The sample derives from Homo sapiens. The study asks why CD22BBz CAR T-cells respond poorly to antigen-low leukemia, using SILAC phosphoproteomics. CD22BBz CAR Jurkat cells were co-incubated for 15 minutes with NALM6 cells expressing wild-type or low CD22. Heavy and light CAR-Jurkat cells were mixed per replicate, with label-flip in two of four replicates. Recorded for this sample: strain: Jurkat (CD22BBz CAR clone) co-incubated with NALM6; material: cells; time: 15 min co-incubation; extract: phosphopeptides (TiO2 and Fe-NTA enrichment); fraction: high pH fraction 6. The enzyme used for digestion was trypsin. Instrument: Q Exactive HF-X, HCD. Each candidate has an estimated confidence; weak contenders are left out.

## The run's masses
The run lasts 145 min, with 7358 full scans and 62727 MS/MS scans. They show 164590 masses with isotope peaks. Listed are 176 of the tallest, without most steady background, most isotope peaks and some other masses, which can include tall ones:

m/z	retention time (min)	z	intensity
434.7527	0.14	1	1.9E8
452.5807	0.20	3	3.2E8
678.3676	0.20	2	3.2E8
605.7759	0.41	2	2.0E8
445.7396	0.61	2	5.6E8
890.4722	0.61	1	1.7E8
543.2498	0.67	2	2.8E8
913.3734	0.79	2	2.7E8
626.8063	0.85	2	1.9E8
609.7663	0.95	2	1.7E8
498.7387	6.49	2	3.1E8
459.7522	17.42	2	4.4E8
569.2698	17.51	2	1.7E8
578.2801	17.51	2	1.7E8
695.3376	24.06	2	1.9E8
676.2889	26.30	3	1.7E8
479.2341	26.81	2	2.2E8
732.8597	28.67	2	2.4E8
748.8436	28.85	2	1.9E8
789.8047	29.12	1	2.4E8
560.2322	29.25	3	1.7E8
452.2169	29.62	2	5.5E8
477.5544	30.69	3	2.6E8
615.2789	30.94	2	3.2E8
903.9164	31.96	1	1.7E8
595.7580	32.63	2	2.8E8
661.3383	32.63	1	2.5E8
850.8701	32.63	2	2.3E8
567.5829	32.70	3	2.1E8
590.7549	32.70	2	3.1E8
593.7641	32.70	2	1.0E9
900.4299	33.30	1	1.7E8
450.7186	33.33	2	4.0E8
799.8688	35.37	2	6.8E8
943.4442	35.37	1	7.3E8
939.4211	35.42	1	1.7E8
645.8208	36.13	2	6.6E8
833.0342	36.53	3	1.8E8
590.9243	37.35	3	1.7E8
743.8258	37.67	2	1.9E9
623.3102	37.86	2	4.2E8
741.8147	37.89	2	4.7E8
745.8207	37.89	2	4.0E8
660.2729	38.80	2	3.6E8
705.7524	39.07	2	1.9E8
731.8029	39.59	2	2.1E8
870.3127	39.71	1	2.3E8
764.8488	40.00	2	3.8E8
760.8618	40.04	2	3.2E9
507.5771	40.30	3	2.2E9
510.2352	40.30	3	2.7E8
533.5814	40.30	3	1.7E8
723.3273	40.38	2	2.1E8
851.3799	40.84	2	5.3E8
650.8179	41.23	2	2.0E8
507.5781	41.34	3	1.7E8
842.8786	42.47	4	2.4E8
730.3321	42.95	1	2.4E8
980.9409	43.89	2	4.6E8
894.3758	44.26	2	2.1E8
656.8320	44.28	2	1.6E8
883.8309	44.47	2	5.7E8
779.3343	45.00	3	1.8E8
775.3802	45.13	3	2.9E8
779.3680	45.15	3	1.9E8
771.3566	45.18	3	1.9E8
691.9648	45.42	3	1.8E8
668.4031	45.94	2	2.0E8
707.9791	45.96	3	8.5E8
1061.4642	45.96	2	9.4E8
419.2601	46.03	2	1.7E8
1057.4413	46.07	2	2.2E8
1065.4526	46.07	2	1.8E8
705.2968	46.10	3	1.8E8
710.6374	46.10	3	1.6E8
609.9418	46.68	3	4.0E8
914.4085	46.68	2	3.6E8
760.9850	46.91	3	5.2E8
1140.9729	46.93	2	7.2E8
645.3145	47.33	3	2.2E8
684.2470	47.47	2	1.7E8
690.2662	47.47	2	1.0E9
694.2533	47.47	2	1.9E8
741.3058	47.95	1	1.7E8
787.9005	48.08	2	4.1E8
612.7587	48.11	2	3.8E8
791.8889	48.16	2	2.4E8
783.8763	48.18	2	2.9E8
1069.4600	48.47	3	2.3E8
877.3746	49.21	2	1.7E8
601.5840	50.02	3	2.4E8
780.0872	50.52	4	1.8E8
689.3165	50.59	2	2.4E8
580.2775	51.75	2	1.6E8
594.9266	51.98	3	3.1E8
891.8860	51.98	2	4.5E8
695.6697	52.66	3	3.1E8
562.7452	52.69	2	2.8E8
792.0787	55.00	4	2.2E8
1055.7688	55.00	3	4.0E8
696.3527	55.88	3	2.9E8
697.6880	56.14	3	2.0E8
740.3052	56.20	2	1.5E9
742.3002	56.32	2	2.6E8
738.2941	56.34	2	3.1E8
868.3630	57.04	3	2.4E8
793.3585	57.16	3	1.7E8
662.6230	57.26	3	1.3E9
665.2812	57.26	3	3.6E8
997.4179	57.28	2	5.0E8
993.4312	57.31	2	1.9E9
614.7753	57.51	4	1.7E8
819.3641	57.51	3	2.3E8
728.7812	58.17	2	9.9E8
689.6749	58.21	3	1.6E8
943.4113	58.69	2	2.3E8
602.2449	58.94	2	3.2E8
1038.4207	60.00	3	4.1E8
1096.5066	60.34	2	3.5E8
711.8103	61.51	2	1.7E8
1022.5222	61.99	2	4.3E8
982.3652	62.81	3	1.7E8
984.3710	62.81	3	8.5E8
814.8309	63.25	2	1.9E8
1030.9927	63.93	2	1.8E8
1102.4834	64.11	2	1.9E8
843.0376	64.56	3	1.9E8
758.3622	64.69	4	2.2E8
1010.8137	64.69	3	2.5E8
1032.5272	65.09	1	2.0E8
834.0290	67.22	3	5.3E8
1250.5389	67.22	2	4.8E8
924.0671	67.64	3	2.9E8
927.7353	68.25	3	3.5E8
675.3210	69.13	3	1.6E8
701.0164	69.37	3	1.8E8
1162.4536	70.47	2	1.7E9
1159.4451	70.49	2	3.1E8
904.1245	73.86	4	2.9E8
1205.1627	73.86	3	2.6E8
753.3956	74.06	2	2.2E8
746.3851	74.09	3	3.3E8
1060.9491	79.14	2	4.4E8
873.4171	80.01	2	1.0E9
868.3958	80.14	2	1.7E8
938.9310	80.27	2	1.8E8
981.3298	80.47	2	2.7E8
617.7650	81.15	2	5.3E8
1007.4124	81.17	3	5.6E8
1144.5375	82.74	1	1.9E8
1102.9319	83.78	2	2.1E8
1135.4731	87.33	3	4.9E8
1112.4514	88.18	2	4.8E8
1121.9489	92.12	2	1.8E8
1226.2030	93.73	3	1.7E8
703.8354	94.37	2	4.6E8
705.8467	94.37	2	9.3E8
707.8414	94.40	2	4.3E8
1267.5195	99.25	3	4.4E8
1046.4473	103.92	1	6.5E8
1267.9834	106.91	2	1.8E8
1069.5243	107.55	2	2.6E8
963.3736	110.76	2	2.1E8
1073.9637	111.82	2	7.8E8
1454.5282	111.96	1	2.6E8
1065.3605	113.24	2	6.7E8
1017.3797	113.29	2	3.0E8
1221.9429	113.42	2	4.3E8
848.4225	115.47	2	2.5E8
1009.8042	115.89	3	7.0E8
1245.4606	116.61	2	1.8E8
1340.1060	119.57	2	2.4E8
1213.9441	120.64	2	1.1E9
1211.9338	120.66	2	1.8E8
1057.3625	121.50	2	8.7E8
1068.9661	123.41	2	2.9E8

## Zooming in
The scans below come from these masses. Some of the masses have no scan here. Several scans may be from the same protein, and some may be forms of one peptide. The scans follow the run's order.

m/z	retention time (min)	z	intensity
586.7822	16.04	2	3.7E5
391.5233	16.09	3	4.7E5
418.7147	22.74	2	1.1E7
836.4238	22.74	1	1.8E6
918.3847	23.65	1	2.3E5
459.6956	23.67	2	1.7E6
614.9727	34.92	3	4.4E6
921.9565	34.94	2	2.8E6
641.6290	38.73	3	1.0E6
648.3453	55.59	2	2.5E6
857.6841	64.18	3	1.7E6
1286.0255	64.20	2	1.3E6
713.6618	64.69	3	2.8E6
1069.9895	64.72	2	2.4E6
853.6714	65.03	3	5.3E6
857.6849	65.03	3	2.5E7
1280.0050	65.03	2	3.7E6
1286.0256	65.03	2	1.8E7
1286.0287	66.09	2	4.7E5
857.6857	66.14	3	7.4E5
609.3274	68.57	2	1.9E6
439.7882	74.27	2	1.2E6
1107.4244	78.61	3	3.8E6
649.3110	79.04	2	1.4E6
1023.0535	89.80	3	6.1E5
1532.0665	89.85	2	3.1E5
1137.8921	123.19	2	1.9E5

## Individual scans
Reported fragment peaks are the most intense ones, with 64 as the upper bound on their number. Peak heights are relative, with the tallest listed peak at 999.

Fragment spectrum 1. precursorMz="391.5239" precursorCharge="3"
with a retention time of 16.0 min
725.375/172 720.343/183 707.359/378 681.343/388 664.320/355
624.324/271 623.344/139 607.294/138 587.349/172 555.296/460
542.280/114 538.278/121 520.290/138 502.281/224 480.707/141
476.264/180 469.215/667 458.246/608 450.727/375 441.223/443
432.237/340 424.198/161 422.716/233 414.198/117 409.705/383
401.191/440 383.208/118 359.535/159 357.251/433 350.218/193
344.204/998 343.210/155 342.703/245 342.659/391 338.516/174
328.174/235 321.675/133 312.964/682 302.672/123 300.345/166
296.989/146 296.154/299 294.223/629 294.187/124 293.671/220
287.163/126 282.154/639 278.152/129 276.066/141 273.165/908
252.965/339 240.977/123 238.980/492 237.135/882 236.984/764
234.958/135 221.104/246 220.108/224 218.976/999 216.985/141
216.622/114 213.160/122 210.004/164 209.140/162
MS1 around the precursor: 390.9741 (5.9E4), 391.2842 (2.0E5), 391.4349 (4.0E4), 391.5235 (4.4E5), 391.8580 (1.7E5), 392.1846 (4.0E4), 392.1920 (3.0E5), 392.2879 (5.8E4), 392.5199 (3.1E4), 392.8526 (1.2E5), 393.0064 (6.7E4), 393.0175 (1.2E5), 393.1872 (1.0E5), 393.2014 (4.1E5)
Plausible peptides:
  LVHTS[Phospho]PNYR[Label:13C(6)], probability 0.90
  LVHT[Phospho]SPNYR[Label:13C(6)], probability 0.10
The fragments leave the site open.
Protein: Probable E3 ubiquitin-protein ligase HERC1 (HERC1, Q15751)
Explained peaks, taking the likeliest candidate: 213.160 = b2 | 278.152 = y4^2 | 344.204 = y2 | 350.218 = b3 | 441.223 = y3-NH3 | 458.246 = y3 | 480.707 = y7^2 | 520.290 = b5-H3PO4 | 538.278 = y4-NH3 | 555.296 = y4 | 624.324 = y5-H3PO4 | 725.375 = y6-H3PO4

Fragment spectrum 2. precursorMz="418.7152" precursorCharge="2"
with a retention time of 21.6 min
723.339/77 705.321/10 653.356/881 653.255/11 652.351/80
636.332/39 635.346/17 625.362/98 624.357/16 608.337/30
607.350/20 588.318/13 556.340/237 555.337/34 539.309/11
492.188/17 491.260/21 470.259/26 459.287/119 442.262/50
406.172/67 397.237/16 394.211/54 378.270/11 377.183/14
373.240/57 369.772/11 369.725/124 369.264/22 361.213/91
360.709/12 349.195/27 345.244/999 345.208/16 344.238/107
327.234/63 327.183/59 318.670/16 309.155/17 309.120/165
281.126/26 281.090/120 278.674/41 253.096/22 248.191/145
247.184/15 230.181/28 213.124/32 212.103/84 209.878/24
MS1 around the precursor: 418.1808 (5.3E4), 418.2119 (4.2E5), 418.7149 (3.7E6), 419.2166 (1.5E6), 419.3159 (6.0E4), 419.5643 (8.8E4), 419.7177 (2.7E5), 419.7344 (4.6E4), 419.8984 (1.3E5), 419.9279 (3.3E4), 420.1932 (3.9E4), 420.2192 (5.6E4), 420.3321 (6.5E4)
Plausible peptides:
  LS[Phospho]PNPPK[Label:2H(4)], probability 0.99
Protein: SWI/SNF-related matrix-associated actin-dependent regulator of chromatin subfamily A member 2 (SMARCA2, P51531)
Explained peaks: 212.103 = internal PN | 230.181 = y2-H2O | 248.191 = y2 | 253.096 = a2 | 278.674 = y5^2 | 281.090 = b2 | 309.155 = internal PNP | 327.234 = y3-H2O | 345.244 = y3 | 369.725 = parent-H3PO4^2 | 394.211 = b4-H3PO4 | 442.262 = y4-NH3 | 459.287 = y4 | 491.260 = b5-H3PO4 | 492.188 = b4 | 539.309 = y5-NH3 | 556.340 = y5 | 588.318 = b6-H3PO4 | 625.362 = y6-H3PO4 | 705.321 = y6-H2O | 723.339 = y6

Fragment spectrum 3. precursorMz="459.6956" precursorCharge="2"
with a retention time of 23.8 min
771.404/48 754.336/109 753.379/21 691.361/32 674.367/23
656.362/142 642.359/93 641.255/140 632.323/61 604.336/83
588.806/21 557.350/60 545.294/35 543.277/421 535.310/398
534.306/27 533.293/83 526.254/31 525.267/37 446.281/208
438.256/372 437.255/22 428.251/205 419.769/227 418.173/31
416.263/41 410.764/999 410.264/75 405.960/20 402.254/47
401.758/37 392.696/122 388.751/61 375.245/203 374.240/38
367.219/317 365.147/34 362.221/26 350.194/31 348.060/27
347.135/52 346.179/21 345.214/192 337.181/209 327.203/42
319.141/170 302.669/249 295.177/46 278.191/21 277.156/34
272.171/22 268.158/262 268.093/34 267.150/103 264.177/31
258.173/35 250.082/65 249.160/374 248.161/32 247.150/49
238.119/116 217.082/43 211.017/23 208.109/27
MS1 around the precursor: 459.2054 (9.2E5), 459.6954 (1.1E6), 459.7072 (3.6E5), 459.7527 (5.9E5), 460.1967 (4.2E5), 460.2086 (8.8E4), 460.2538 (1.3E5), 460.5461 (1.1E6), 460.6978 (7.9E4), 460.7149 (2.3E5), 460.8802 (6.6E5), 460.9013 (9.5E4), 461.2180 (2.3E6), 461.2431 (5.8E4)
Plausible peptides:
  ESS[Phospho]PAWR[Label:13C(6)], probability 0.99
Protein: Protein Jade-3 (JADE3, Q92613)
Explained peaks: 217.082 = b2 | 268.158 = y4^2 | 302.669 = y5-H3PO4^2 | 350.194 = y2-NH3 | 367.219 = y2 | 438.256 = y3 | 535.310 = y4 | 604.336 = y5-H3PO4 | 691.361 = y6-H3PO4

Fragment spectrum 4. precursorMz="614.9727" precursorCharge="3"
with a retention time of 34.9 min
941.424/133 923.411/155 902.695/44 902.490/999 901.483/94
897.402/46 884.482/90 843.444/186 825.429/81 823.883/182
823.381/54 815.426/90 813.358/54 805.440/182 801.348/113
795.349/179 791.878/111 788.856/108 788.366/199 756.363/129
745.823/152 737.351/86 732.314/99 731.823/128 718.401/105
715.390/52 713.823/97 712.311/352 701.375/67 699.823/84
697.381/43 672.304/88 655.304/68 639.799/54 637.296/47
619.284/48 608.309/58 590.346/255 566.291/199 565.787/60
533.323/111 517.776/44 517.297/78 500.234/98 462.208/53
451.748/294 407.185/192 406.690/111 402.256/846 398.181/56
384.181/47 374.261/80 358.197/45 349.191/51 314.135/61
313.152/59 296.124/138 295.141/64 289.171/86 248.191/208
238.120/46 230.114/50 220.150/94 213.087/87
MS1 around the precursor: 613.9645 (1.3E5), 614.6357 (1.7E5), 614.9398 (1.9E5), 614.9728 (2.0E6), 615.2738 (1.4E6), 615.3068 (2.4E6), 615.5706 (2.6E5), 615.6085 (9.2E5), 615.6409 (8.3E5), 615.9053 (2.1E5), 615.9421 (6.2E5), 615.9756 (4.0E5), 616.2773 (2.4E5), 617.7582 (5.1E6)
Plausible peptides:
  R[Label:13C(6)]GS[Phospho]LPDTQPSQGPSTPK[Label:2H(4)], probability 0.99
Protein: Kinesin-like protein KIF18B (KIF18B, Q86Y91)
Explained peaks: 213.087 = internal PD | 220.150 = b2 | 230.114 = internal TQ | 248.191 = y2 | 289.171 = b3-H3PO4 | 295.141 = internal QPS-H2O | 296.124 = internal PDT-H2O | 313.152 = internal QPS | 314.135 = internal PDT | 358.197 = b7-H3PO4^2 | 398.181 = b7-H2O^2 | 402.256 = b4-H3PO4 | 407.185 = b7^2 | 451.748 = y9^2 | 462.208 = b8-H2O^2 | 500.234 = b4 | 533.323 = y5 | 590.346 = y6 | 701.375 = y7-NH3 | 712.311 = b6 | 715.390 = b7-H3PO4 | 718.401 = y7 | 795.349 = b7-H2O | 805.440 = y8 | 813.358 = b7 | 843.444 = b8-H3PO4 | 884.482 = y9-H2O | 902.490 = y9 | 923.411 = b8-H2O | 941.424 = b8

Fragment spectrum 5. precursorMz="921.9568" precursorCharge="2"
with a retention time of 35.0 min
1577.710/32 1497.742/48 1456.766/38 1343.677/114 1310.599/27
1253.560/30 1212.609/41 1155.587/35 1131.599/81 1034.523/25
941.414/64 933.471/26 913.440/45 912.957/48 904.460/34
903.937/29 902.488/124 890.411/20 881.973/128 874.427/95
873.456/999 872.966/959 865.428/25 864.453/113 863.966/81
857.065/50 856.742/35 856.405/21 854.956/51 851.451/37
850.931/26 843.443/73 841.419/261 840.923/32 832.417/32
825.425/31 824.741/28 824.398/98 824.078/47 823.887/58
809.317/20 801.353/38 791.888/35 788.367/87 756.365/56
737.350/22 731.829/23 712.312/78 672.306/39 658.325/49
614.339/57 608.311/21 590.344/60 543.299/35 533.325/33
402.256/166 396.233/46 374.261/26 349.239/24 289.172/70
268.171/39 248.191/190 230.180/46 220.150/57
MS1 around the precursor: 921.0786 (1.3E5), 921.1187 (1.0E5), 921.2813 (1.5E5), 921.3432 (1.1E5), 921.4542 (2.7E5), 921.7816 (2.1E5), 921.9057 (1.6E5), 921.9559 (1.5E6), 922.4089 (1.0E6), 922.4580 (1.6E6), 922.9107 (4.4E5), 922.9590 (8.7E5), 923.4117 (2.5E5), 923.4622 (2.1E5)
The same neutral mass as scan 4, at another charge and at about the same time. Recurring here: scan 4's b2, b6, b8, y2, y5, y6 and y9.
Plausible peptides:
  R[Label:13C(6)]GS[Phospho]LPDTQPSQGPSTPK[Label:2H(4)], probability 0.99
Protein: Kinesin-like protein KIF18B (KIF18B, Q86Y91)
Explained peaks: 220.150 = b2 | 230.180 = y2-H2O | 248.191 = y2 | 289.172 = b3-H3PO4 | 349.239 = y3 | 402.256 = b4-H3PO4 | 533.325 = y5 | 590.344 = y6 | 614.339 = b6-H3PO4 | 712.312 = b6 | 843.443 = b8-H3PO4 | 872.966 = parent-H3PO4^2 | 902.488 = y9 | 912.957 = parent-H2O^2 | 913.440 = parent-NH3^2 | 941.414 = b8 | 1131.599 = y11 | 1155.587 = b11-H3PO4 | 1212.609 = b12-H3PO4 | 1253.560 = b11 | 1310.599 = b12 | 1343.677 = y13 | 1456.766 = y14 | 1497.742 = b15-H3PO4 | 1577.710 = b15-H2O

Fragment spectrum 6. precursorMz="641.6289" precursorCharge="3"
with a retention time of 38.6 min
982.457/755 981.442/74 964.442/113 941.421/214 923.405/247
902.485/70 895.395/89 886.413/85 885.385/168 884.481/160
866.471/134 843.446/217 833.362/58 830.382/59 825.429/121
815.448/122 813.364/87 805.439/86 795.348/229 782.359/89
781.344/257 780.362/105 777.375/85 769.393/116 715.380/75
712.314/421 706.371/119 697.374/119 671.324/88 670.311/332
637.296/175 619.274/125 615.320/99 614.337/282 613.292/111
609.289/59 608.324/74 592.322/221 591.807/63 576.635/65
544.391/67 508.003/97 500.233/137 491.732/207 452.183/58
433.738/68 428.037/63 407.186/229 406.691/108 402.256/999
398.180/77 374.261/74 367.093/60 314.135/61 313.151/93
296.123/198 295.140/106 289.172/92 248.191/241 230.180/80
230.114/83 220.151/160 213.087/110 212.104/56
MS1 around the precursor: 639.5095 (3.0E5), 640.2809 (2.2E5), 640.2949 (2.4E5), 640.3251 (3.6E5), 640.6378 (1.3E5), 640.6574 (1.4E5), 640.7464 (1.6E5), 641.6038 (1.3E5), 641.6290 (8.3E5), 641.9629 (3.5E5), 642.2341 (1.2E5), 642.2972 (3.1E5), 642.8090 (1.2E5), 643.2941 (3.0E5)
Relative to scan 5, the neutral mass is about 79.97 Da heavier. The peaks in common include that scan's b2, b6, b8 and y2. Shifted by that mass: scan 5's y5 to 613.292, y6 to 670.311, y9 to 982.457.
Plausible peptides:
  R[Label:13C(6)]GS[Phospho]LPDTQPSQGPST[Phospho]PK[Label:2H(4)], probability 0.65
  R[Label:13C(6)]GS[Phospho]LPDTQPSQGPS[Phospho]TPK[Label:2H(4)], probability 0.35
The fragments leave the site open.
Protein: Kinesin-like protein KIF18B (KIF18B, Q86Y91)
Explained peaks, taking the likeliest candidate: 212.104 = internal TQ-H2O | 213.087 = internal PD | 220.151 = b2 | 230.114 = internal TQ | 230.180 = y2-H2O | 248.191 = y2 | 289.172 = b3-H3PO4 | 295.140 = internal QPS-H2O | 296.123 = internal PDT-H2O | 313.151 = internal QPS | 314.135 = internal PDT | 398.180 = b7-H2O^2 | 402.256 = b4-H3PO4 | 407.186 = b7^2 | 491.732 = y9^2 | 500.233 = b4 | 613.292 = y5 | 614.337 = b6-H3PO4 | 670.311 = y6 | 712.314 = b6 | 715.380 = b7-H3PO4 | 780.362 = y7-H2O | 781.344 = y7-NH3 | 795.348 = b7-H2O | 813.364 = b7 | 843.446 = b8-H3PO4 | 884.481 = y9-H3PO4 | 923.405 = b8-H2O | 941.421 = b8 | 964.442 = y9-H2O | 982.457 = y9

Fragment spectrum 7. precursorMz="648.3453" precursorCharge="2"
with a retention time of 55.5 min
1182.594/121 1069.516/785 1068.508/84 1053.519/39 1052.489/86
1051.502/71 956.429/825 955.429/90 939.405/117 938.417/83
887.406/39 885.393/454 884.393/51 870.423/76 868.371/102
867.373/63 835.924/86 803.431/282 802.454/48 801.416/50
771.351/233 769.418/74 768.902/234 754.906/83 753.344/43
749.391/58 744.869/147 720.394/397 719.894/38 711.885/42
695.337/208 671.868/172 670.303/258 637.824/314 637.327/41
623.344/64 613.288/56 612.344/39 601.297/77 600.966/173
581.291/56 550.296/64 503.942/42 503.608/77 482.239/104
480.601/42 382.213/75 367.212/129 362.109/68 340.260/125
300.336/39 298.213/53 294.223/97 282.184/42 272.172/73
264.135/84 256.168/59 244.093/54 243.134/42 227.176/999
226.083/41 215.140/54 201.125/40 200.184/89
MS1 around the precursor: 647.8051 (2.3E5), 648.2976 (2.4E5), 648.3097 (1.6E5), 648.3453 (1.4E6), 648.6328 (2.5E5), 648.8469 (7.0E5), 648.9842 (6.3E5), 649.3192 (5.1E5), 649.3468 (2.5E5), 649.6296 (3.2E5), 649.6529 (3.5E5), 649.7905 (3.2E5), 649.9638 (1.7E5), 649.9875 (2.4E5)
Plausible peptides:
  ILIANTGMDTDK[Label:2H(4)], probability 0.99
Protein: T-complex protein 1 subunit beta (CCT2, P78371)
Explained peaks: 227.176 = b2 | 298.213 = internal LIA | 340.260 = b3 | 367.212 = y3 | 482.239 = y4 | 670.303 = y6 | 753.344 = y7-H2O | 771.351 = y7 | 868.371 = y8-NH3 | 885.393 = y8 | 938.417 = y9-H2O | 939.405 = y9-NH3 | 956.429 = y9 | 1051.502 = y10-H2O | 1052.489 = y10-NH3 | 1069.516 = y10 | 1182.594 = y11

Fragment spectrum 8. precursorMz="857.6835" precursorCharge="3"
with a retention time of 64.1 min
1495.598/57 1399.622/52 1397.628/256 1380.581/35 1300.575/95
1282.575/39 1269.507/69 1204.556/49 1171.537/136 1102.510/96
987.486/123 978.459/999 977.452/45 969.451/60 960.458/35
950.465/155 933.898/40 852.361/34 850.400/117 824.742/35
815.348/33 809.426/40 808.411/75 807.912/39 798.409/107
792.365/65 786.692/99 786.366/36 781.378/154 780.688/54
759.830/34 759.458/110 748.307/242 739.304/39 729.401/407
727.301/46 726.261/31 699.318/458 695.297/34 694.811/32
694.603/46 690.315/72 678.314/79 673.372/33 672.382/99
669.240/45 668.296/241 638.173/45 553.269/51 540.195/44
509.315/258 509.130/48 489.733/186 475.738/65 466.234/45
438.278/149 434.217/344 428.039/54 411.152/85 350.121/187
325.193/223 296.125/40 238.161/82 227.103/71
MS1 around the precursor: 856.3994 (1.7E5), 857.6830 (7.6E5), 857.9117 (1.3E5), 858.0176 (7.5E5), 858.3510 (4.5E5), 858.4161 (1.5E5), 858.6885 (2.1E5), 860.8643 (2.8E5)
Plausible peptides:
  SR[Label:13C(6)]SESDLS[Phospho]QPES[Phospho]DEEGYALSGR[Label:13C(6)], probability 0.99
Protein: Probable E3 ubiquitin-protein ligase HERC1 (HERC1, Q15751)
Explained peaks: 227.103 = internal PE | 238.161 = y2 | 325.193 = y3 | 438.278 = y4 | 466.234 = b4 | 489.733 = b9-H3PO4^2 | 509.130 = internal PES[Phospho]D | 509.315 = y5 | 553.269 = b5 | 638.173 = internal PES[Phospho]DE | 668.296 = b6 | 672.382 = y6 | 699.318 = y13-H3PO4^2 | 726.261 = b12-H2O^2 | 729.401 = y7 | 739.304 = y13-H2O^2 | 748.307 = y13^2 | 781.378 = b7 | 850.400 = b8-H3PO4 | 978.459 = b9-H3PO4 | 987.486 = y9 | 1102.510 = y10 | 1171.537 = y11-H3PO4 | 1204.556 = b11-H3PO4 | 1269.507 = y11 | 1300.575 = y12-H3PO4 | 1397.628 = y13-H3PO4 | 1495.598 = y13

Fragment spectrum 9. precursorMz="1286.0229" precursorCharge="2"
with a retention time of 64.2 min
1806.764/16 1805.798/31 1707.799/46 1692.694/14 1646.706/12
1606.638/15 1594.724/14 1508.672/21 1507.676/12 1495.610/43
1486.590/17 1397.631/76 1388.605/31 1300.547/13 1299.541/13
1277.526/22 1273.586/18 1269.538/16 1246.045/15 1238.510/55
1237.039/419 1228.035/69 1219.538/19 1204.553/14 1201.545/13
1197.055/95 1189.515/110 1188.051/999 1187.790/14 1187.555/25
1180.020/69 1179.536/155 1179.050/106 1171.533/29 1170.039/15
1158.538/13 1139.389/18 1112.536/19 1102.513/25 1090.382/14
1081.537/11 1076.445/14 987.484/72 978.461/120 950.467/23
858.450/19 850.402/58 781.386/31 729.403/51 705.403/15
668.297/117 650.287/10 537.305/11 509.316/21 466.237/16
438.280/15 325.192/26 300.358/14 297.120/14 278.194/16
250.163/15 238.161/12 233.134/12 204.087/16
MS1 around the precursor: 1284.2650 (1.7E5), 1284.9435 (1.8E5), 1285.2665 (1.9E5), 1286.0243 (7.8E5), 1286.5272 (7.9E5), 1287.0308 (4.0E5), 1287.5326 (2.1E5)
The same neutral mass as scan 8, at another charge and at about the same time. Shared peaks include scan 8's y2, y3, y4, y5, y7, y9, y10 and y13.
Plausible peptides:
  SR[Label:13C(6)]SESDLS[Phospho]QPES[Phospho]DEEGYALSGR[Label:13C(6)], probability 0.99
Protein: Probable E3 ubiquitin-protein ligase HERC1 (HERC1, Q15751)
Explained peaks: 233.134 = b2-NH3 | 238.161 = y2 | 250.163 = b2 | 325.192 = y3 | 438.280 = y4 | 466.237 = b4 | 509.316 = y5 | 650.287 = b6-H2O | 668.297 = b6 | 729.403 = y7 | 781.386 = b7 | 850.402 = b8-H3PO4 | 858.450 = y8 | 978.461 = b9-H3PO4 | 987.484 = y9 | 1076.445 = b9 | 1102.513 = y10 | 1171.533 = y11-H3PO4 | 1204.553 = b11-H3PO4 | 1237.039 = parent-H3PO4^2 | 1277.526 = parent-NH3^2 | 1397.631 = y13-H3PO4 | 1486.590 = b13-H3PO4 | 1495.610 = y13 | 1606.638 = y14-NH3 | 1692.694 = y15-H3PO4 | 1805.798 = y16-H3PO4

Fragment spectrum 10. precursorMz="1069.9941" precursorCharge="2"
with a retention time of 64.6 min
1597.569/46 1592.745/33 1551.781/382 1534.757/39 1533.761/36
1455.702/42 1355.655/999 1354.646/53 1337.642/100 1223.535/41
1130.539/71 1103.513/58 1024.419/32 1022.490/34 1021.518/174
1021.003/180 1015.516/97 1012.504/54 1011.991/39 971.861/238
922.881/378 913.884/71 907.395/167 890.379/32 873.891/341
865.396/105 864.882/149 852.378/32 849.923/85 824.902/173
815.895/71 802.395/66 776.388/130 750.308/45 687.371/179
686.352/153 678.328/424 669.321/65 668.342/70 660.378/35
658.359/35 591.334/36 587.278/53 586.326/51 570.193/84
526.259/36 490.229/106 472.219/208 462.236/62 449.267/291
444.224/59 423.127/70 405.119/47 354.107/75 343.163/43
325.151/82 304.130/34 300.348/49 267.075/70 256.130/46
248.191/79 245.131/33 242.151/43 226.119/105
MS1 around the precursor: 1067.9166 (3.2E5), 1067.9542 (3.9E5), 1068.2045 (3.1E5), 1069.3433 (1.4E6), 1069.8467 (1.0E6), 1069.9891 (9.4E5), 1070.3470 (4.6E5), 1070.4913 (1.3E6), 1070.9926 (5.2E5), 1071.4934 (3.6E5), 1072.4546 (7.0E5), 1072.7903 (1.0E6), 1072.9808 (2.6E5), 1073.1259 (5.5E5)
Plausible peptides:
  S[Phospho]VSSFPVPQDNVDTHPGSGK[Label:2H(4)], probability 0.95
Protein: Autophagy-related protein 16-1 (ATG16L1, Q676U5)
Explained peaks: 226.119 = internal PQ | 245.131 = internal FP | 256.130 = b3-H3PO4 | 267.075 = b2 | 343.163 = b4-H3PO4 | 354.107 = b3 | 423.127 = b4-H2O | 449.267 = y5 | 490.229 = b5-H3PO4 | 570.193 = b5-H2O | 586.326 = y6 | 587.278 = b6-H3PO4 | 669.321 = y13-H2O^2 | 678.328 = y13^2 | 686.352 = b7-H3PO4 | 687.371 = y7 | 776.388 = y15^2 | 802.395 = y8 | 849.923 = y16^2 | 913.884 = b17-H2O^2 | 1015.516 = y10 | 1021.003 = parent-H3PO4^2 | 1130.539 = y11 | 1337.642 = y13-H2O | 1354.646 = b13-H3PO4 | 1355.655 = y13 | 1533.761 = y15-H2O | 1534.757 = y15-NH3 | 1551.781 = y15 | 1592.745 = b15-H3PO4

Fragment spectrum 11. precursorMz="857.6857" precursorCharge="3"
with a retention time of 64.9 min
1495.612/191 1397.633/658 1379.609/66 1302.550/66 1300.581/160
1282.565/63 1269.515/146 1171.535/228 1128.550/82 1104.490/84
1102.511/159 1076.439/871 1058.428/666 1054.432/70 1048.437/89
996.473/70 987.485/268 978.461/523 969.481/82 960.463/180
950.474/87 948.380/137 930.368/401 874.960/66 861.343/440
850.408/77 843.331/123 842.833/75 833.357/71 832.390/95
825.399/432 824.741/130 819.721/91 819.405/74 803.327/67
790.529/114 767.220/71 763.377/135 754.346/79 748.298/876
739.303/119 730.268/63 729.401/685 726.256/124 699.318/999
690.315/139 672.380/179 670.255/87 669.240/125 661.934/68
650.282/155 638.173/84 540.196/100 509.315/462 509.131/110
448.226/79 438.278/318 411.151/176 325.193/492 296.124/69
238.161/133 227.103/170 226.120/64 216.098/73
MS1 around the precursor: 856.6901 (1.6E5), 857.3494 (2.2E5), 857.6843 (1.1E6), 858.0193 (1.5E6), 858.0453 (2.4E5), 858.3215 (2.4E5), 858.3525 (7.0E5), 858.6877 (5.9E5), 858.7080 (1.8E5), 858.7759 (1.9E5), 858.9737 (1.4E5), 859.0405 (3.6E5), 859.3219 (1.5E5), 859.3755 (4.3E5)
Plausible peptides:
  SR[Label:13C(6)]SES[Phospho]DLSQPES[Phospho]DEEGYALSGR[Label:13C(6)], probability 0.45
  SR[Label:13C(6)]S[Phospho]ESDLSQPES[Phospho]DEEGYALSGR[Label:13C(6)], probability 0.40
  S[Phospho]R[Label:13C(6)]SESDLSQPES[Phospho]DEEGYALSGR[Label:13C(6)], probability 0.10
The fragments leave the site open.
Protein: Probable E3 ubiquitin-protein ligase HERC1 (HERC1, Q15751)
Explained peaks, taking the likeliest candidate: 216.098 = internal SQ | 226.120 = internal QP | 227.103 = internal PE | 238.161 = y2 | 325.193 = y3 | 438.278 = y4 | 448.226 = b4-H2O | 509.131 = internal PES[Phospho]D | 509.315 = y5 | 638.173 = internal PES[Phospho]DE | 650.282 = b6-H3PO4 | 672.380 = y6 | 699.318 = y13-H3PO4^2 | 726.256 = b12-H2O^2 | 729.401 = y7 | 739.303 = y13-H2O^2 | 763.377 = b7-H3PO4 | 767.220 = internal PES[Phospho]DEE | 803.327 = y14-H2O^2 | 833.357 = a7 | 843.331 = b7-H2O | 850.408 = b8-H3PO4 | 861.343 = b7 | 930.368 = b8-H2O | 948.380 = b8 | 969.481 = y9-H2O | 978.461 = b9-H3PO4 | 987.485 = y9 | 1048.437 = a9 | 1058.428 = b9-H2O | 1076.439 = b9 | 1102.511 = y10 | 1171.535 = y11-H3PO4 | 1269.515 = y11 | 1300.581 = y12-H3PO4 | 1397.633 = y13-H3PO4 | 1495.612 = y13

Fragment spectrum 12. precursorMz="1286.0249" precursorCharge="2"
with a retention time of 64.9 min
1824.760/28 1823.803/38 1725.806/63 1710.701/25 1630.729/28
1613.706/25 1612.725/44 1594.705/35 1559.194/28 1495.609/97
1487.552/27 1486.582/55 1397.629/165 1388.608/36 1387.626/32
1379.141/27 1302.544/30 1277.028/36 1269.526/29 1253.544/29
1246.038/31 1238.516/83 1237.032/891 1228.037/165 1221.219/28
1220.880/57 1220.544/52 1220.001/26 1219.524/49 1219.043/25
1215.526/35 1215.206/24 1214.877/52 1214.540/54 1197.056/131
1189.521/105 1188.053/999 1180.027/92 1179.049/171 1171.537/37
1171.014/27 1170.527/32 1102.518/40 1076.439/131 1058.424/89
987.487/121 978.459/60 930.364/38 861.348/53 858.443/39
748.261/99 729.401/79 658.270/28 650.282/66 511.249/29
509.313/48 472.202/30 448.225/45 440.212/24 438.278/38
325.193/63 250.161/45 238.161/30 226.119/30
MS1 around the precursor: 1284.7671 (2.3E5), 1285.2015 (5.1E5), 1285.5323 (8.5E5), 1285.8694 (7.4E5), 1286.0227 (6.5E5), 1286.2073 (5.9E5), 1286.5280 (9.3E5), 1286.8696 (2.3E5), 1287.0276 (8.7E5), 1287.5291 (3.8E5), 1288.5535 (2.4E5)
The same precursor as scan 9. A modification may sit on another residue here, which would move the fragments between the two sites. The peaks in common include that scan's y3, y4, y5, y7, y8, y9, y10 and y13.
Plausible peptides:
  SR[Label:13C(6)]S[Phospho]ESDLSQPES[Phospho]DEEGYALSGR[Label:13C(6)], probability 0.80
  SR[Label:13C(6)]SES[Phospho]DLSQPES[Phospho]DEEGYALSGR[Label:13C(6)], probability 0.10
  S[Phospho]R[Label:13C(6)]SESDLSQPES[Phospho]DEEGYALSGR[Label:13C(6)], probability 0.05
The fragments leave the site open.
Protein: Probable E3 ubiquitin-protein ligase HERC1 (HERC1, Q15751)
Explained peaks, taking the likeliest candidate: 226.119 = internal QP | 238.161 = y2 | 250.161 = b2 | 325.193 = y3 | 438.278 = y4 | 448.225 = b4-H3PO4 | 509.313 = y5 | 650.282 = b6-H3PO4 | 729.401 = y7 | 748.261 = b6 | 858.443 = y8 | 861.348 = b7 | 930.364 = b8-H2O | 978.459 = b9-H3PO4 | 987.487 = y9 | 1058.424 = b9-H2O | 1076.439 = b9 | 1102.518 = y10 | 1171.537 = y11-H3PO4 | 1237.032 = parent-H3PO4^2 | 1277.028 = parent-H2O^2 | 1302.544 = b11 | 1397.629 = y13-H3PO4 | 1486.582 = b13-H3PO4 | 1495.609 = y13 | 1612.725 = y15-H3PO4 | 1710.701 = y15 | 1725.806 = y16-H3PO4

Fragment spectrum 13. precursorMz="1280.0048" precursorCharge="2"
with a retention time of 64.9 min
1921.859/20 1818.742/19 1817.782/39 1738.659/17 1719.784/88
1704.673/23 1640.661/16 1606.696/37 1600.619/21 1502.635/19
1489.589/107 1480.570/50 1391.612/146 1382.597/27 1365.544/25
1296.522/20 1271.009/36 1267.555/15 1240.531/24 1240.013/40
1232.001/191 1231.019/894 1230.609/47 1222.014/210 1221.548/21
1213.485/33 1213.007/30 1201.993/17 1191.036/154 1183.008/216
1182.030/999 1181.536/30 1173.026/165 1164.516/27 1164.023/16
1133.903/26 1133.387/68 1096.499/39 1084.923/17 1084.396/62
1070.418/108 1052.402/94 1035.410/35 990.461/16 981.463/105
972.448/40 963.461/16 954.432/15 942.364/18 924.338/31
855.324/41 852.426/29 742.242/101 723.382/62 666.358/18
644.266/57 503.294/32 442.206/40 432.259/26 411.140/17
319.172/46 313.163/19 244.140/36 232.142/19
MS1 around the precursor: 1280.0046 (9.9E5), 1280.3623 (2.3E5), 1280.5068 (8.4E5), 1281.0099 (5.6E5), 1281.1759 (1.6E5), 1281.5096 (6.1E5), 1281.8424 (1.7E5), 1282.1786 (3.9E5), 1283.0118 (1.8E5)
Plausible peptides:
  SRS[Phospho]ESDLSQPES[Phospho]DEEGYALSGR, probability 0.95
Protein: Probable E3 ubiquitin-protein ligase HERC1 (HERC1, Q15751)
Explained peaks: 232.142 = y2 | 244.140 = b2 | 313.163 = b3-H3PO4 | 319.172 = y3 | 411.140 = b3 | 432.259 = y4 | 442.206 = b4-H3PO4 | 503.294 = y5 | 644.266 = b6-H3PO4 | 666.358 = y6 | 723.382 = y7 | 742.242 = b6 | 852.426 = y8 | 855.324 = b7 | 924.338 = b8-H2O | 942.364 = b8 | 963.461 = y9-H2O | 972.448 = b9-H3PO4 | 981.463 = y9 | 1052.402 = b9-H2O | 1070.418 = b9 | 1096.499 = y10 | 1231.019 = parent-H3PO4^2 | 1271.009 = parent-H2O^2 | 1296.522 = b11 | 1365.544 = b12-H3PO4 | 1391.612 = y13-H3PO4 | 1480.570 = b13-H3PO4 | 1489.589 = y13 | 1600.619 = y14-NH3 | 1606.696 = y15-H3PO4 | 1704.673 = y15 | 1719.784 = y16-H3PO4 | 1738.659 = b15-H3PO4 | 1817.782 = y16 | 1921.859 = y18-H3PO4

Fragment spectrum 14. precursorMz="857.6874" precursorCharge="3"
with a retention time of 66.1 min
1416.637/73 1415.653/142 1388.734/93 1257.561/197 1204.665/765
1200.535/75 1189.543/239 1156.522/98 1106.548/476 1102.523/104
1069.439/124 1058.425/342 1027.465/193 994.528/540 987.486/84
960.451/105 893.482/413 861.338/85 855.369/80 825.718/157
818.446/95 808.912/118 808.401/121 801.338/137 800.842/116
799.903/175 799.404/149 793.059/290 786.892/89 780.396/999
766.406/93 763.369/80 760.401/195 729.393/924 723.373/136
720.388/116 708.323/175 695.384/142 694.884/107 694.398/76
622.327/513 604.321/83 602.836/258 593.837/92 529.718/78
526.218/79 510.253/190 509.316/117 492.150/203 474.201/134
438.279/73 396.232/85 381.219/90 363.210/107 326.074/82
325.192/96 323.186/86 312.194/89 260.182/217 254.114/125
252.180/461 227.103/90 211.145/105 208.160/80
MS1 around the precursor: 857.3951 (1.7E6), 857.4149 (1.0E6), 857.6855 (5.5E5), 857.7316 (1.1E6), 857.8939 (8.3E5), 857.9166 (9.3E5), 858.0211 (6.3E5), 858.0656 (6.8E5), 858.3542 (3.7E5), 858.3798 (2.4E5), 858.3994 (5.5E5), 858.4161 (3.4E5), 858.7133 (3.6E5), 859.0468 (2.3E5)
Plausible peptides:
  S[Phospho]R[Label:13C(6)]SESDLS[Phospho]QPESDEEGYALSGR[Label:13C(6)], probability 0.35
  SR[Label:13C(6)]SES[Phospho]DLS[Phospho]QPESDEEGYALSGR[Label:13C(6)], probability 0.30
  SR[Label:13C(6)]S[Phospho]ESDLS[Phospho]QPESDEEGYALSGR[Label:13C(6)], probability 0.20
The fragments leave the site open.
Protein: Probable E3 ubiquitin-protein ligase HERC1 (HERC1, Q15751)
Explained peaks, taking the likeliest candidate: 325.192 = y3 | 438.279 = y4 | 509.316 = y5 | 529.718 = b9-H3PO4^2 | 708.323 = y13^2 | 729.393 = y7 | 763.369 = b7-H3PO4 | 861.338 = b7 | 987.486 = y9 | 1058.425 = b9-H3PO4 | 1069.439 = y19-NH3^2 | 1102.523 = y10 | 1189.543 = y11 | 1415.653 = y13

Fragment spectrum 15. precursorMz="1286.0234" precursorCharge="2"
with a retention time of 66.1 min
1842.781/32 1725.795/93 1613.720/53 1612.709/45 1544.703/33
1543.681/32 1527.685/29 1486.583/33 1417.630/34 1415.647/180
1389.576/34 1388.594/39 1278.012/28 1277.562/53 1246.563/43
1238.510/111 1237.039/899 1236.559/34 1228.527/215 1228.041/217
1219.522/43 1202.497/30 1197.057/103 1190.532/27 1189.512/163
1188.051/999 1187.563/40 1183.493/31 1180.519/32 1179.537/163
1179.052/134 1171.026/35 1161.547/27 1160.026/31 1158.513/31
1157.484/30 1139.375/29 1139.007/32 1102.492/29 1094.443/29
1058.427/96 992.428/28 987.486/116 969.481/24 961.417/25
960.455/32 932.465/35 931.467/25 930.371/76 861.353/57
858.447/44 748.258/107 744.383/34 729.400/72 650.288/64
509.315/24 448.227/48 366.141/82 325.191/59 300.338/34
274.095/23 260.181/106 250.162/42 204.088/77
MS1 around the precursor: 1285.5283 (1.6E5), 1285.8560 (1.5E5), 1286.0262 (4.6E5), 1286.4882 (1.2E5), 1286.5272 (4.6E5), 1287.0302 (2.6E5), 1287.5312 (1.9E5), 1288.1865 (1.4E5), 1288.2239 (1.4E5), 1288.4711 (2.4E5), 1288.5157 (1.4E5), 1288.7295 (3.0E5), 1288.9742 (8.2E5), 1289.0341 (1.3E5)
Same precursor as scan 9, but 2 min later. A modification may sit on another residue here, which would move the fragments between the two sites. Shared peaks include scan 9's b2, y3, y5, y7, y8, y9 and y10.
Plausible peptides:
  SR[Label:13C(6)]S[Phospho]ESDLS[Phospho]QPESDEEGYALSGR[Label:13C(6)], probability 0.60
  S[Phospho]R[Label:13C(6)]SESDLS[Phospho]QPESDEEGYALSGR[Label:13C(6)], probability 0.25
  SR[Label:13C(6)]SES[Phospho]DLS[Phospho]QPESDEEGYALSGR[Label:13C(6)], probability 0.10
The fragments leave the site open.
Protein: Probable E3 ubiquitin-protein ligase HERC1 (HERC1, Q15751)
Explained peaks, taking the likeliest candidate: 250.162 = b2 | 325.191 = y3 | 448.227 = b4-H3PO4 | 509.315 = y5 | 650.288 = b6-H3PO4 | 729.400 = y7 | 748.258 = b6 | 858.447 = y8 | 861.353 = b7 | 930.371 = b8-H3PO4 | 969.481 = y9-H2O | 987.486 = y9 | 1058.427 = b9-H3PO4 | 1102.492 = y10 | 1139.375 = b9-NH3 | 1237.039 = parent-H3PO4^2 | 1415.647 = y13 | 1486.583 = b13-H3PO4 | 1543.681 = y14 | 1612.709 = y15-H3PO4 | 1613.720 = y15-H3PO4 M+1 | 1725.795 = y16-H3PO4

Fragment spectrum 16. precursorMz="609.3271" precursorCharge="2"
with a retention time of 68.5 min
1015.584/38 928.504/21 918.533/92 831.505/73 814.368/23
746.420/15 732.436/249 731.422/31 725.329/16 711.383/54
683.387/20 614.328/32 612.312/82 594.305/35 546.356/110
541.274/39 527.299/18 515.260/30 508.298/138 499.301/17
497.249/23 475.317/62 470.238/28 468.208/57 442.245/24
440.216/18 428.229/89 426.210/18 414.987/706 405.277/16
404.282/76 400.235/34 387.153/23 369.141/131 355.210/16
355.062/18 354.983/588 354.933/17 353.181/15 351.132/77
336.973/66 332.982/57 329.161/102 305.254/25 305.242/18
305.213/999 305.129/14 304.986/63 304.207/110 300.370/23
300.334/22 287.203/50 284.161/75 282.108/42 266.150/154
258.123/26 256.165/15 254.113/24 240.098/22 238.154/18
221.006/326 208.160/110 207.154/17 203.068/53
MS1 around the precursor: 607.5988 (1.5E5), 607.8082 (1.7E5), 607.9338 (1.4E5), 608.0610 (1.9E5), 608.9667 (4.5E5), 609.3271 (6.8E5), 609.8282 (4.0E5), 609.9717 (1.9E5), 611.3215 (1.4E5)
Plausible peptides:
  DSPSVWAAVPGK[Label:2H(4)], probability 0.99
Protein: Profilin-1 (PFN1, P07737)
Explained peaks: 203.068 = b2 | 208.160 = y2 | 258.123 = internal WA | 266.150 = internal PSV-H2O | 282.108 = b3-H2O | 284.161 = internal PSV | 287.203 = y3-H2O | 305.213 = y3 | 329.161 = internal WAA | 369.141 = b4-H2O | 387.153 = b4 | 404.282 = y4 | 428.229 = internal VWAA | 468.208 = b5-H2O | 470.238 = internal PSVW | 475.317 = y5 | 508.298 = y10^2 | 541.274 = internal PSVWA | 546.356 = y6 | 612.312 = internal PSVWAA | 725.329 = b7-H2O | 732.436 = y7 | 814.368 = b8 | 831.505 = y8 | 918.533 = y9 | 1015.584 = y10

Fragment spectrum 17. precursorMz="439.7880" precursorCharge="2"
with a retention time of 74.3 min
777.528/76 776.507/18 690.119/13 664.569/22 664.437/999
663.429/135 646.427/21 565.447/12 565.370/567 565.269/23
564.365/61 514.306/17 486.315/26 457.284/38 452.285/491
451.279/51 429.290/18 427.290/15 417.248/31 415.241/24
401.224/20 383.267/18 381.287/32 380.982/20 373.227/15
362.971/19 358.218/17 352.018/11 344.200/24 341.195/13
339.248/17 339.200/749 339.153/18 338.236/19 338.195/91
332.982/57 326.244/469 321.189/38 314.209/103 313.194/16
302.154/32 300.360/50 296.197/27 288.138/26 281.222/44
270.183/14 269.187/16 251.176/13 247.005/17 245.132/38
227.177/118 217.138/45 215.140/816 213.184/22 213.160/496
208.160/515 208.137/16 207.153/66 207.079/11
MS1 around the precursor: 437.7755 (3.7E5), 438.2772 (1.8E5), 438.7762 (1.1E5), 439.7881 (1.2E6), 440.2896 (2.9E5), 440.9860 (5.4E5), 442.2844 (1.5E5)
Plausible peptides:
  TLVLLMGK[Label:2H(4)], probability 0.99
Protein: Profilin-1 (PFN1, P07737)
Explained peaks: 208.160 = y2 | 213.160 = internal LV | 215.140 = b2 | 217.138 = internal LM-CO | 227.177 = internal LL | 245.132 = internal LM | 296.197 = b3-H2O | 302.154 = internal LMG | 314.209 = b3 | 321.189 = y3-H2O | 326.244 = internal LVL | 339.200 = y3 | 358.218 = internal LLM | 415.241 = internal LLMG | 427.290 = b4 | 452.285 = y4 | 457.284 = internal VLLM | 565.370 = y5 | 664.437 = y6 | 777.528 = y7

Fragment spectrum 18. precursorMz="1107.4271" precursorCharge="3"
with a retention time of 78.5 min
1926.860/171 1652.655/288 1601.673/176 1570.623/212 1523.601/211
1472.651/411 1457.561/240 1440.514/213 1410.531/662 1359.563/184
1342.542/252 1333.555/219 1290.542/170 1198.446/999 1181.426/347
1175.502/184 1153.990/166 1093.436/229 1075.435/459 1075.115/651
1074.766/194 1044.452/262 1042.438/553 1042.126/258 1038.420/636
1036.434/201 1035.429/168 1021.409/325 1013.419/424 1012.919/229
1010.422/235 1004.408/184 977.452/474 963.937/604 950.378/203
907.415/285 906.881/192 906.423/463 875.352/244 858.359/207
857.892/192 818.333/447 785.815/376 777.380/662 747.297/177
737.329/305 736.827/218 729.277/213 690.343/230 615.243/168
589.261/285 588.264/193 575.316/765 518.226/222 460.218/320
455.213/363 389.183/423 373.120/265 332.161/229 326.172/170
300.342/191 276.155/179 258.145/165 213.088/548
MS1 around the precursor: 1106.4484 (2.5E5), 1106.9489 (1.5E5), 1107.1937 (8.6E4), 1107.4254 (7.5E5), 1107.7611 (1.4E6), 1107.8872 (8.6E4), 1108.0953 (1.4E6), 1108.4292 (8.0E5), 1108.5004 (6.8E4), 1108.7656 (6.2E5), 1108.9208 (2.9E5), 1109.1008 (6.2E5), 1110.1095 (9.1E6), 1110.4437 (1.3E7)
Plausible peptides:
  APYQENDGYC[Carbamidomethyl]PDLELS[Phospho]DS[Phospho]EAESDGNKEK, probability 0.90
  PAYQENDGYC[Carbamidomethyl]PDLELS[Phospho]DS[Phospho]EAESDGNKEK, probability 0.05
Two adjacent residues could be the other way round.
Protein: Protein Jade-3 (JADE3, Q92613)
Explained peaks, taking the likeliest candidate: 213.088 = internal PD | 258.145 = y2-H2O | 276.155 = y2 | 326.172 = internal PDL | 332.161 = b3 | 373.120 = internal C[Carbamidomethyl]PD | 389.183 = internal PYQ | 455.213 = internal PDLE | 460.218 = b4 | 518.226 = internal PYQE | 575.316 = y5 | 588.264 = y11-H3PO4^2 | 589.261 = b5 | 690.343 = y6 | 729.277 = y13-H3PO4^2 | 747.297 = internal PYQEND | 777.380 = y7 | 785.815 = y14-H3PO4^2 | 818.333 = b7 | 875.352 = b8 | 906.423 = y8 | 906.881 = y16-H3PO4^2 | 977.452 = y9 | 1010.422 = a9 | 1012.919 = y18-H3PO4^2 | 1013.419 = y18-H3PO4^2 M+1 | 1038.420 = b9 | 1074.766 = parent-H3PO4^3 | 1175.502 = y11-H3PO4 | 1181.426 = b10-NH3 | 1198.446 = b10 | 1290.542 = y12-H3PO4 | 1410.531 = b12 | 1457.561 = y13-H3PO4 | 1523.601 = b13 | 1570.623 = y14-H3PO4 | 1652.655 = b14

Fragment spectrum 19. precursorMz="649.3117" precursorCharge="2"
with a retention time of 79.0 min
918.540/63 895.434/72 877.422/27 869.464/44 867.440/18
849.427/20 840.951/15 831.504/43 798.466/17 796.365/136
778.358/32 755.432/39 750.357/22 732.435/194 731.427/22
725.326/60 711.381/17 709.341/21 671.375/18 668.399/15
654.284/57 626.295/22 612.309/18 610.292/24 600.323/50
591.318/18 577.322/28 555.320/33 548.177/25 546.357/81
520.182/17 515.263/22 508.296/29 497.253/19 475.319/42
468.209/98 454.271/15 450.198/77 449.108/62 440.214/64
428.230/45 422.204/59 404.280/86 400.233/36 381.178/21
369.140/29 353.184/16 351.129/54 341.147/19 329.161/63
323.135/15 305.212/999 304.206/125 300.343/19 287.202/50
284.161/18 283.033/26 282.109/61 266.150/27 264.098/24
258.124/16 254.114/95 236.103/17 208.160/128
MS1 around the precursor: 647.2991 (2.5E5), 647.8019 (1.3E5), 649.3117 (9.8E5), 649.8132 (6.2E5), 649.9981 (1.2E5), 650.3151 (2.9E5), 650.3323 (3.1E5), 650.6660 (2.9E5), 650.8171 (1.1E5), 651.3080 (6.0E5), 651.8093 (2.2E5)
Relative to scan 16, this peptide measures about 79.97 Da heavier. Recurring here: scan 16's y3, y4, y5, y6, y7, y8, y9 and y10^2. Shifted by that mass: that scan's b2 to 283.033.
Plausible peptides:
  DS[Phospho]PSVWAAVPGK[Label:2H(4)], probability 0.99
Protein: Profilin-1 (PFN1, P07737)
Explained peaks: 208.160 = y2 | 258.124 = internal WA | 266.150 = internal PSV-H2O | 282.109 = b3-H3PO4 | 283.033 = b2 | 284.161 = internal PSV | 287.202 = y3-H2O | 305.212 = y3 | 329.161 = internal WAA | 369.140 = b4-H3PO4 | 404.280 = y4 | 428.230 = internal VWAA | 449.108 = b4-H2O | 468.209 = b5-H3PO4 | 475.319 = y5 | 508.296 = y10^2 | 546.357 = y6 | 548.177 = b5-H2O | 600.323 = parent-H3PO4^2 | 654.284 = b6-H3PO4 | 725.326 = b7-H3PO4 | 732.435 = y7 | 796.365 = b8-H3PO4 | 831.504 = y8 | 895.434 = b9-H3PO4 | 918.540 = y9

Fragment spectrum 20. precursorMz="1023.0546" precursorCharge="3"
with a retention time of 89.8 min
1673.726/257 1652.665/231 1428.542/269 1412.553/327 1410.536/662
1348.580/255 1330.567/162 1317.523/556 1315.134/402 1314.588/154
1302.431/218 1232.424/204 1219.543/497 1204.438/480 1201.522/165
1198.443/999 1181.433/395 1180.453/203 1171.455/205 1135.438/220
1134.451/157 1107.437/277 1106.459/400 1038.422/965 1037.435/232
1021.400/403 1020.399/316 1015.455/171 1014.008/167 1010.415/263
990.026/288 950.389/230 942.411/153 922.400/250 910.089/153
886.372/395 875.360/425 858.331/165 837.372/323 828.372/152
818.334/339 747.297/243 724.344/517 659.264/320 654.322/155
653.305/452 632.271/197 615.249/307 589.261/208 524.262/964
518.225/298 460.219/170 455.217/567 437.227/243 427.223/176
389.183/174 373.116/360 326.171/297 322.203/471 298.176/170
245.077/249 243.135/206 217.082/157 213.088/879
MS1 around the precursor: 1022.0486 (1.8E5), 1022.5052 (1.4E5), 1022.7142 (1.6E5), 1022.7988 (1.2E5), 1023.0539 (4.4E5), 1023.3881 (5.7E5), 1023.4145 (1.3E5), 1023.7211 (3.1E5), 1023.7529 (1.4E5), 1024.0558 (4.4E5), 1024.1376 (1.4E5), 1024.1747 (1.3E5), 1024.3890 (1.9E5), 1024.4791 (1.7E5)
Compared with scan 18, the neutral mass is about 253.12 Da lighter. The peaks in common include scan 18's b4, b5, b7, b8, b9, b10, b12 and b14. Shifted by that mass: scan 18's y5 to 322.203 (y3 here), y6 to 437.227 (y4 here), y7 to 524.262 (y5 here), y8 to 653.305 (y6 here), y9 to 724.344 (y7 here).
Plausible peptides:
  APYQENDGYC[Carbamidomethyl]PDLELS[Phospho]DS[Phospho]EAESDGNK[Label:2H(4)], probability 0.99
Protein: Protein Jade-3 (JADE3, Q92613)
Explained peaks: 213.088 = internal PD | 217.082 = internal ES | 243.135 = internal LE | 322.203 = y3 | 326.171 = internal PDL | 373.116 = internal C[Carbamidomethyl]PD | 389.183 = internal PYQ | 437.227 = y4 | 455.217 = internal PDLE | 460.219 = b4 | 518.225 = internal PYQE | 524.262 = y5 | 589.261 = b5 | 632.271 = internal PYQEN | 653.305 = y6 | 659.264 = y12-H3PO4^2 | 724.344 = y7 | 747.297 = internal PYQEND | 818.334 = b7 | 858.331 = b8-NH3 | 875.360 = b8 | 886.372 = y16-H3PO4^2 | 922.400 = y9-H3PO4 | 1020.399 = y9 | 1021.400 = b9-NH3 | 1037.435 = y10-H3PO4 | 1038.422 = b9 | 1180.453 = b10-H2O | 1181.433 = b10-NH3 | 1198.443 = b10 | 1204.438 = y11-H3PO4 | 1302.431 = y11 | 1317.523 = y12-H3PO4 | 1410.536 = b12 | 1652.665 = b14

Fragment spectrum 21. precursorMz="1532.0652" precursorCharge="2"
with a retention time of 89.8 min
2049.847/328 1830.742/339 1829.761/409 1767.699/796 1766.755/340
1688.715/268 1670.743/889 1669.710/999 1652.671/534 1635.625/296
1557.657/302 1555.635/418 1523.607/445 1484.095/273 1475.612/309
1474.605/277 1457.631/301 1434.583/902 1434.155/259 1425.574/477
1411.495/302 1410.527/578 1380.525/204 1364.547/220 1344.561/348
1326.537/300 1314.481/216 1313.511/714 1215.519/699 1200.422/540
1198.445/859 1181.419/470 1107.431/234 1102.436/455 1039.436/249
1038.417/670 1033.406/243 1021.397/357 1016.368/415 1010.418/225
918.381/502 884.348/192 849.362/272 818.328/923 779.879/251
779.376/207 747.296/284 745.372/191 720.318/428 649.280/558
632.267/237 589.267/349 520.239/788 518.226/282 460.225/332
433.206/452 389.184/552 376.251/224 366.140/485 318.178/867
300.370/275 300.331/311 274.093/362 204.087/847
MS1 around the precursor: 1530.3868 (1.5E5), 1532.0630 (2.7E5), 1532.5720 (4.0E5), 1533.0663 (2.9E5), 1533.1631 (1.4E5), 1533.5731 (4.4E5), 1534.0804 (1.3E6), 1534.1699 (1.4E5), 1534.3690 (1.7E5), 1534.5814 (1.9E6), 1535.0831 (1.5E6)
Compared with scan 20, the neutral mass is about 4.03 Da lighter. The peaks in common include scan 20's b4, b5, b7, b9, b10, b12 and b14. Shifted by that mass: that scan's y3 to 318.178, y4 to 433.206, y5 to 520.239, y6 to 649.280, y7 to 720.318.
Plausible peptides:
  APYQENDGYC[Carbamidomethyl]PDLELS[Phospho]DS[Phospho]EAESDGNK, probability 0.99
Protein: Protein Jade-3 (JADE3, Q92613)
Explained peaks: 318.178 = y3 | 389.184 = internal PYQ | 433.206 = y4 | 460.225 = b4 | 518.226 = internal PYQE | 520.239 = y5 | 589.267 = b5 | 632.267 = internal PYQEN | 649.280 = y6 | 720.318 = y7 | 747.296 = internal PYQEND | 818.328 = b7 | 849.362 = y8 | 884.348 = y16-H3PO4^2 | 918.381 = y9-H3PO4 | 1010.418 = a9 | 1016.368 = y9 | 1021.397 = b9-NH3 | 1033.406 = y10-H3PO4 | 1038.417 = b9 | 1181.419 = b10-NH3 | 1198.445 = b10 | 1200.422 = y11-H3PO4 | 1313.511 = y12-H3PO4 | 1410.527 = b12 | 1523.607 = b13 | 1555.635 = y14-H3PO4 | 1635.625 = b14-NH3 | 1652.671 = b14 | 1767.699 = y16-H3PO4

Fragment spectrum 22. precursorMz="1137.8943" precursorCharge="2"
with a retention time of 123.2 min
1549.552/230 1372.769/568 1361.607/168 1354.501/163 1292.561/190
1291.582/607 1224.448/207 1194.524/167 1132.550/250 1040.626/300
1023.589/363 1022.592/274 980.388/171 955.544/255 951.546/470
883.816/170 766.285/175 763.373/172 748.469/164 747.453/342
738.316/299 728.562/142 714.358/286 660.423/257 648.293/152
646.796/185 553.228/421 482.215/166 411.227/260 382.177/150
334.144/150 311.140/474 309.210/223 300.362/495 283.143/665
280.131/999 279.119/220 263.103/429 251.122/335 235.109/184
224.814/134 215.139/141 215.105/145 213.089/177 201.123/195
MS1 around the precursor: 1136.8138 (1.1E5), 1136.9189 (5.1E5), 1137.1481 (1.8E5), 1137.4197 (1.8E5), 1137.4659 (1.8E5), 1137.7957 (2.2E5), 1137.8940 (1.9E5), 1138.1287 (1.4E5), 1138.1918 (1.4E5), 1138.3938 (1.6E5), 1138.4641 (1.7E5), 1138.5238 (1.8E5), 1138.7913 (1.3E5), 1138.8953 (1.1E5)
Plausible peptides:
  FDDGDVT[Phospho]EC[Carbamidomethyl]KM[Oxidation]DDDEEMK, probability 0.40
  another sequence or form, probability 0.60
Protein: Ubiquitin carboxyl-terminal hydrolase 9X (USP9X, Q93008) (or a close relative), if the peptide is right
Explained peaks: 235.109 = a2 | 263.103 = b2 | 766.285 = y6

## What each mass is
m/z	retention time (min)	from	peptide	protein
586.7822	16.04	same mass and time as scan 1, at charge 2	LVHTS[Phospho]PNYR[Label:13C(6)] (site uncertain)	HERC1
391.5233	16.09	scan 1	LVHTS[Phospho]PNYR[Label:13C(6)] (site uncertain)	HERC1
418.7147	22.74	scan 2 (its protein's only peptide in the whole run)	LS[Phospho]PNPPK[Label:2H(4)]	SMARCA2 (rests on one peptide)
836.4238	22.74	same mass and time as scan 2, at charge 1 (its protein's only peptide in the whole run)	LS[Phospho]PNPPK[Label:2H(4)]	SMARCA2 (rests on one peptide)
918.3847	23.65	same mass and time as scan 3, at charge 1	ESS[Phospho]PAWR[Label:13C(6)]	JADE3
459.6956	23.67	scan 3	ESS[Phospho]PAWR[Label:13C(6)]	JADE3
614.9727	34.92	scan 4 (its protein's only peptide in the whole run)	R[Label:13C(6)]GS[Phospho]LPDTQPSQGPSTPK[Label:2H(4)]	KIF18B (rests on one peptide)
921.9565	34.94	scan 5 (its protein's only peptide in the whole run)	R[Label:13C(6)]GS[Phospho]LPDTQPSQGPSTPK[Label:2H(4)]	KIF18B (rests on one peptide)
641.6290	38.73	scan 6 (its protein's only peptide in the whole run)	R[Label:13C(6)]GS[Phospho]LPDTQPSQGPST[Phospho]PK[Label:2H(4)] (site uncertain)	KIF18B (rests on one peptide)
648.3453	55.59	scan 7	ILIANTGMDTDK[Label:2H(4)]	CCT2
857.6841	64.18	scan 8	SR[Label:13C(6)]SESDLS[Phospho]QPES[Phospho]DEEGYALSGR[Label:13C(6)]	HERC1
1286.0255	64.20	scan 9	SR[Label:13C(6)]SESDLS[Phospho]QPES[Phospho]DEEGYALSGR[Label:13C(6)]	HERC1
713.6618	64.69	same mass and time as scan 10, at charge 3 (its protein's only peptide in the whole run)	S[Phospho]VSSFPVPQDNVDTHPGSGK[Label:2H(4)]	ATG16L1 (rests on one peptide)
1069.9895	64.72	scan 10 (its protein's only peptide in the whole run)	S[Phospho]VSSFPVPQDNVDTHPGSGK[Label:2H(4)]	ATG16L1 (rests on one peptide)
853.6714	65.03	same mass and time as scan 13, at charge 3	SRS[Phospho]ESDLSQPES[Phospho]DEEGYALSGR	HERC1
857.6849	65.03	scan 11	SR[Label:13C(6)]SES[Phospho]DLSQPES[Phospho]DEEGYALSGR[Label:13C(6)] (site uncertain)	HERC1
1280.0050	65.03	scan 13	SRS[Phospho]ESDLSQPES[Phospho]DEEGYALSGR	HERC1
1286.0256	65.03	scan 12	SR[Label:13C(6)]S[Phospho]ESDLSQPES[Phospho]DEEGYALSGR[Label:13C(6)] (site uncertain)	HERC1
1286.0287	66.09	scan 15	SR[Label:13C(6)]S[Phospho]ESDLS[Phospho]QPESDEEGYALSGR[Label:13C(6)] (site uncertain)	HERC1
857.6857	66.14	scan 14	S[Phospho]R[Label:13C(6)]SESDLS[Phospho]QPESDEEGYALSGR[Label:13C(6)] (site uncertain)	HERC1
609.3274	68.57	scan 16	DSPSVWAAVPGK[Label:2H(4)]	PFN1
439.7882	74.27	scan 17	TLVLLMGK[Label:2H(4)]	PFN1
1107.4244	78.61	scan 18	APYQENDGYC[Carbamidomethyl]PDLELS[Phospho]DS[Phospho]EAESDGNKEK	JADE3
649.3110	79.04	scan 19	DS[Phospho]PSVWAAVPGK[Label:2H(4)]	PFN1
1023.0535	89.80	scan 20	APYQENDGYC[Carbamidomethyl]PDLELS[Phospho]DS[Phospho]EAESDGNK[Label:2H(4)]	JADE3
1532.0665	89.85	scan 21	APYQENDGYC[Carbamidomethyl]PDLELS[Phospho]DS[Phospho]EAESDGNK	JADE3
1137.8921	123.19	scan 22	FDDGDVT[Phospho]EC[Carbamidomethyl]KM[Oxidation]DDDEEMK (only a guess)	USP9X (or a close relative), if the peptide is right

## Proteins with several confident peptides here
- Scans 1, 8, 9, 11, 12, 13, 14 and 15: 2 peptides of Probable E3 ubiquitin-protein ligase HERC1 (HERC1, Q15751). These scans cover residues 1498-1506 and 1510-1531 of its 4861 residues.
- Scans 3, 18, 20 and 21: 3 peptides of Protein Jade-3 (JADE3, Q92613). These scans cover residues 618-624 and 759-786 of its 823 residues.
- Scans 16, 17 and 19: 2 peptides of Profilin-1 (PFN1, P07737). These scans cover residues 27-38 and 109-116 of its 140 residues.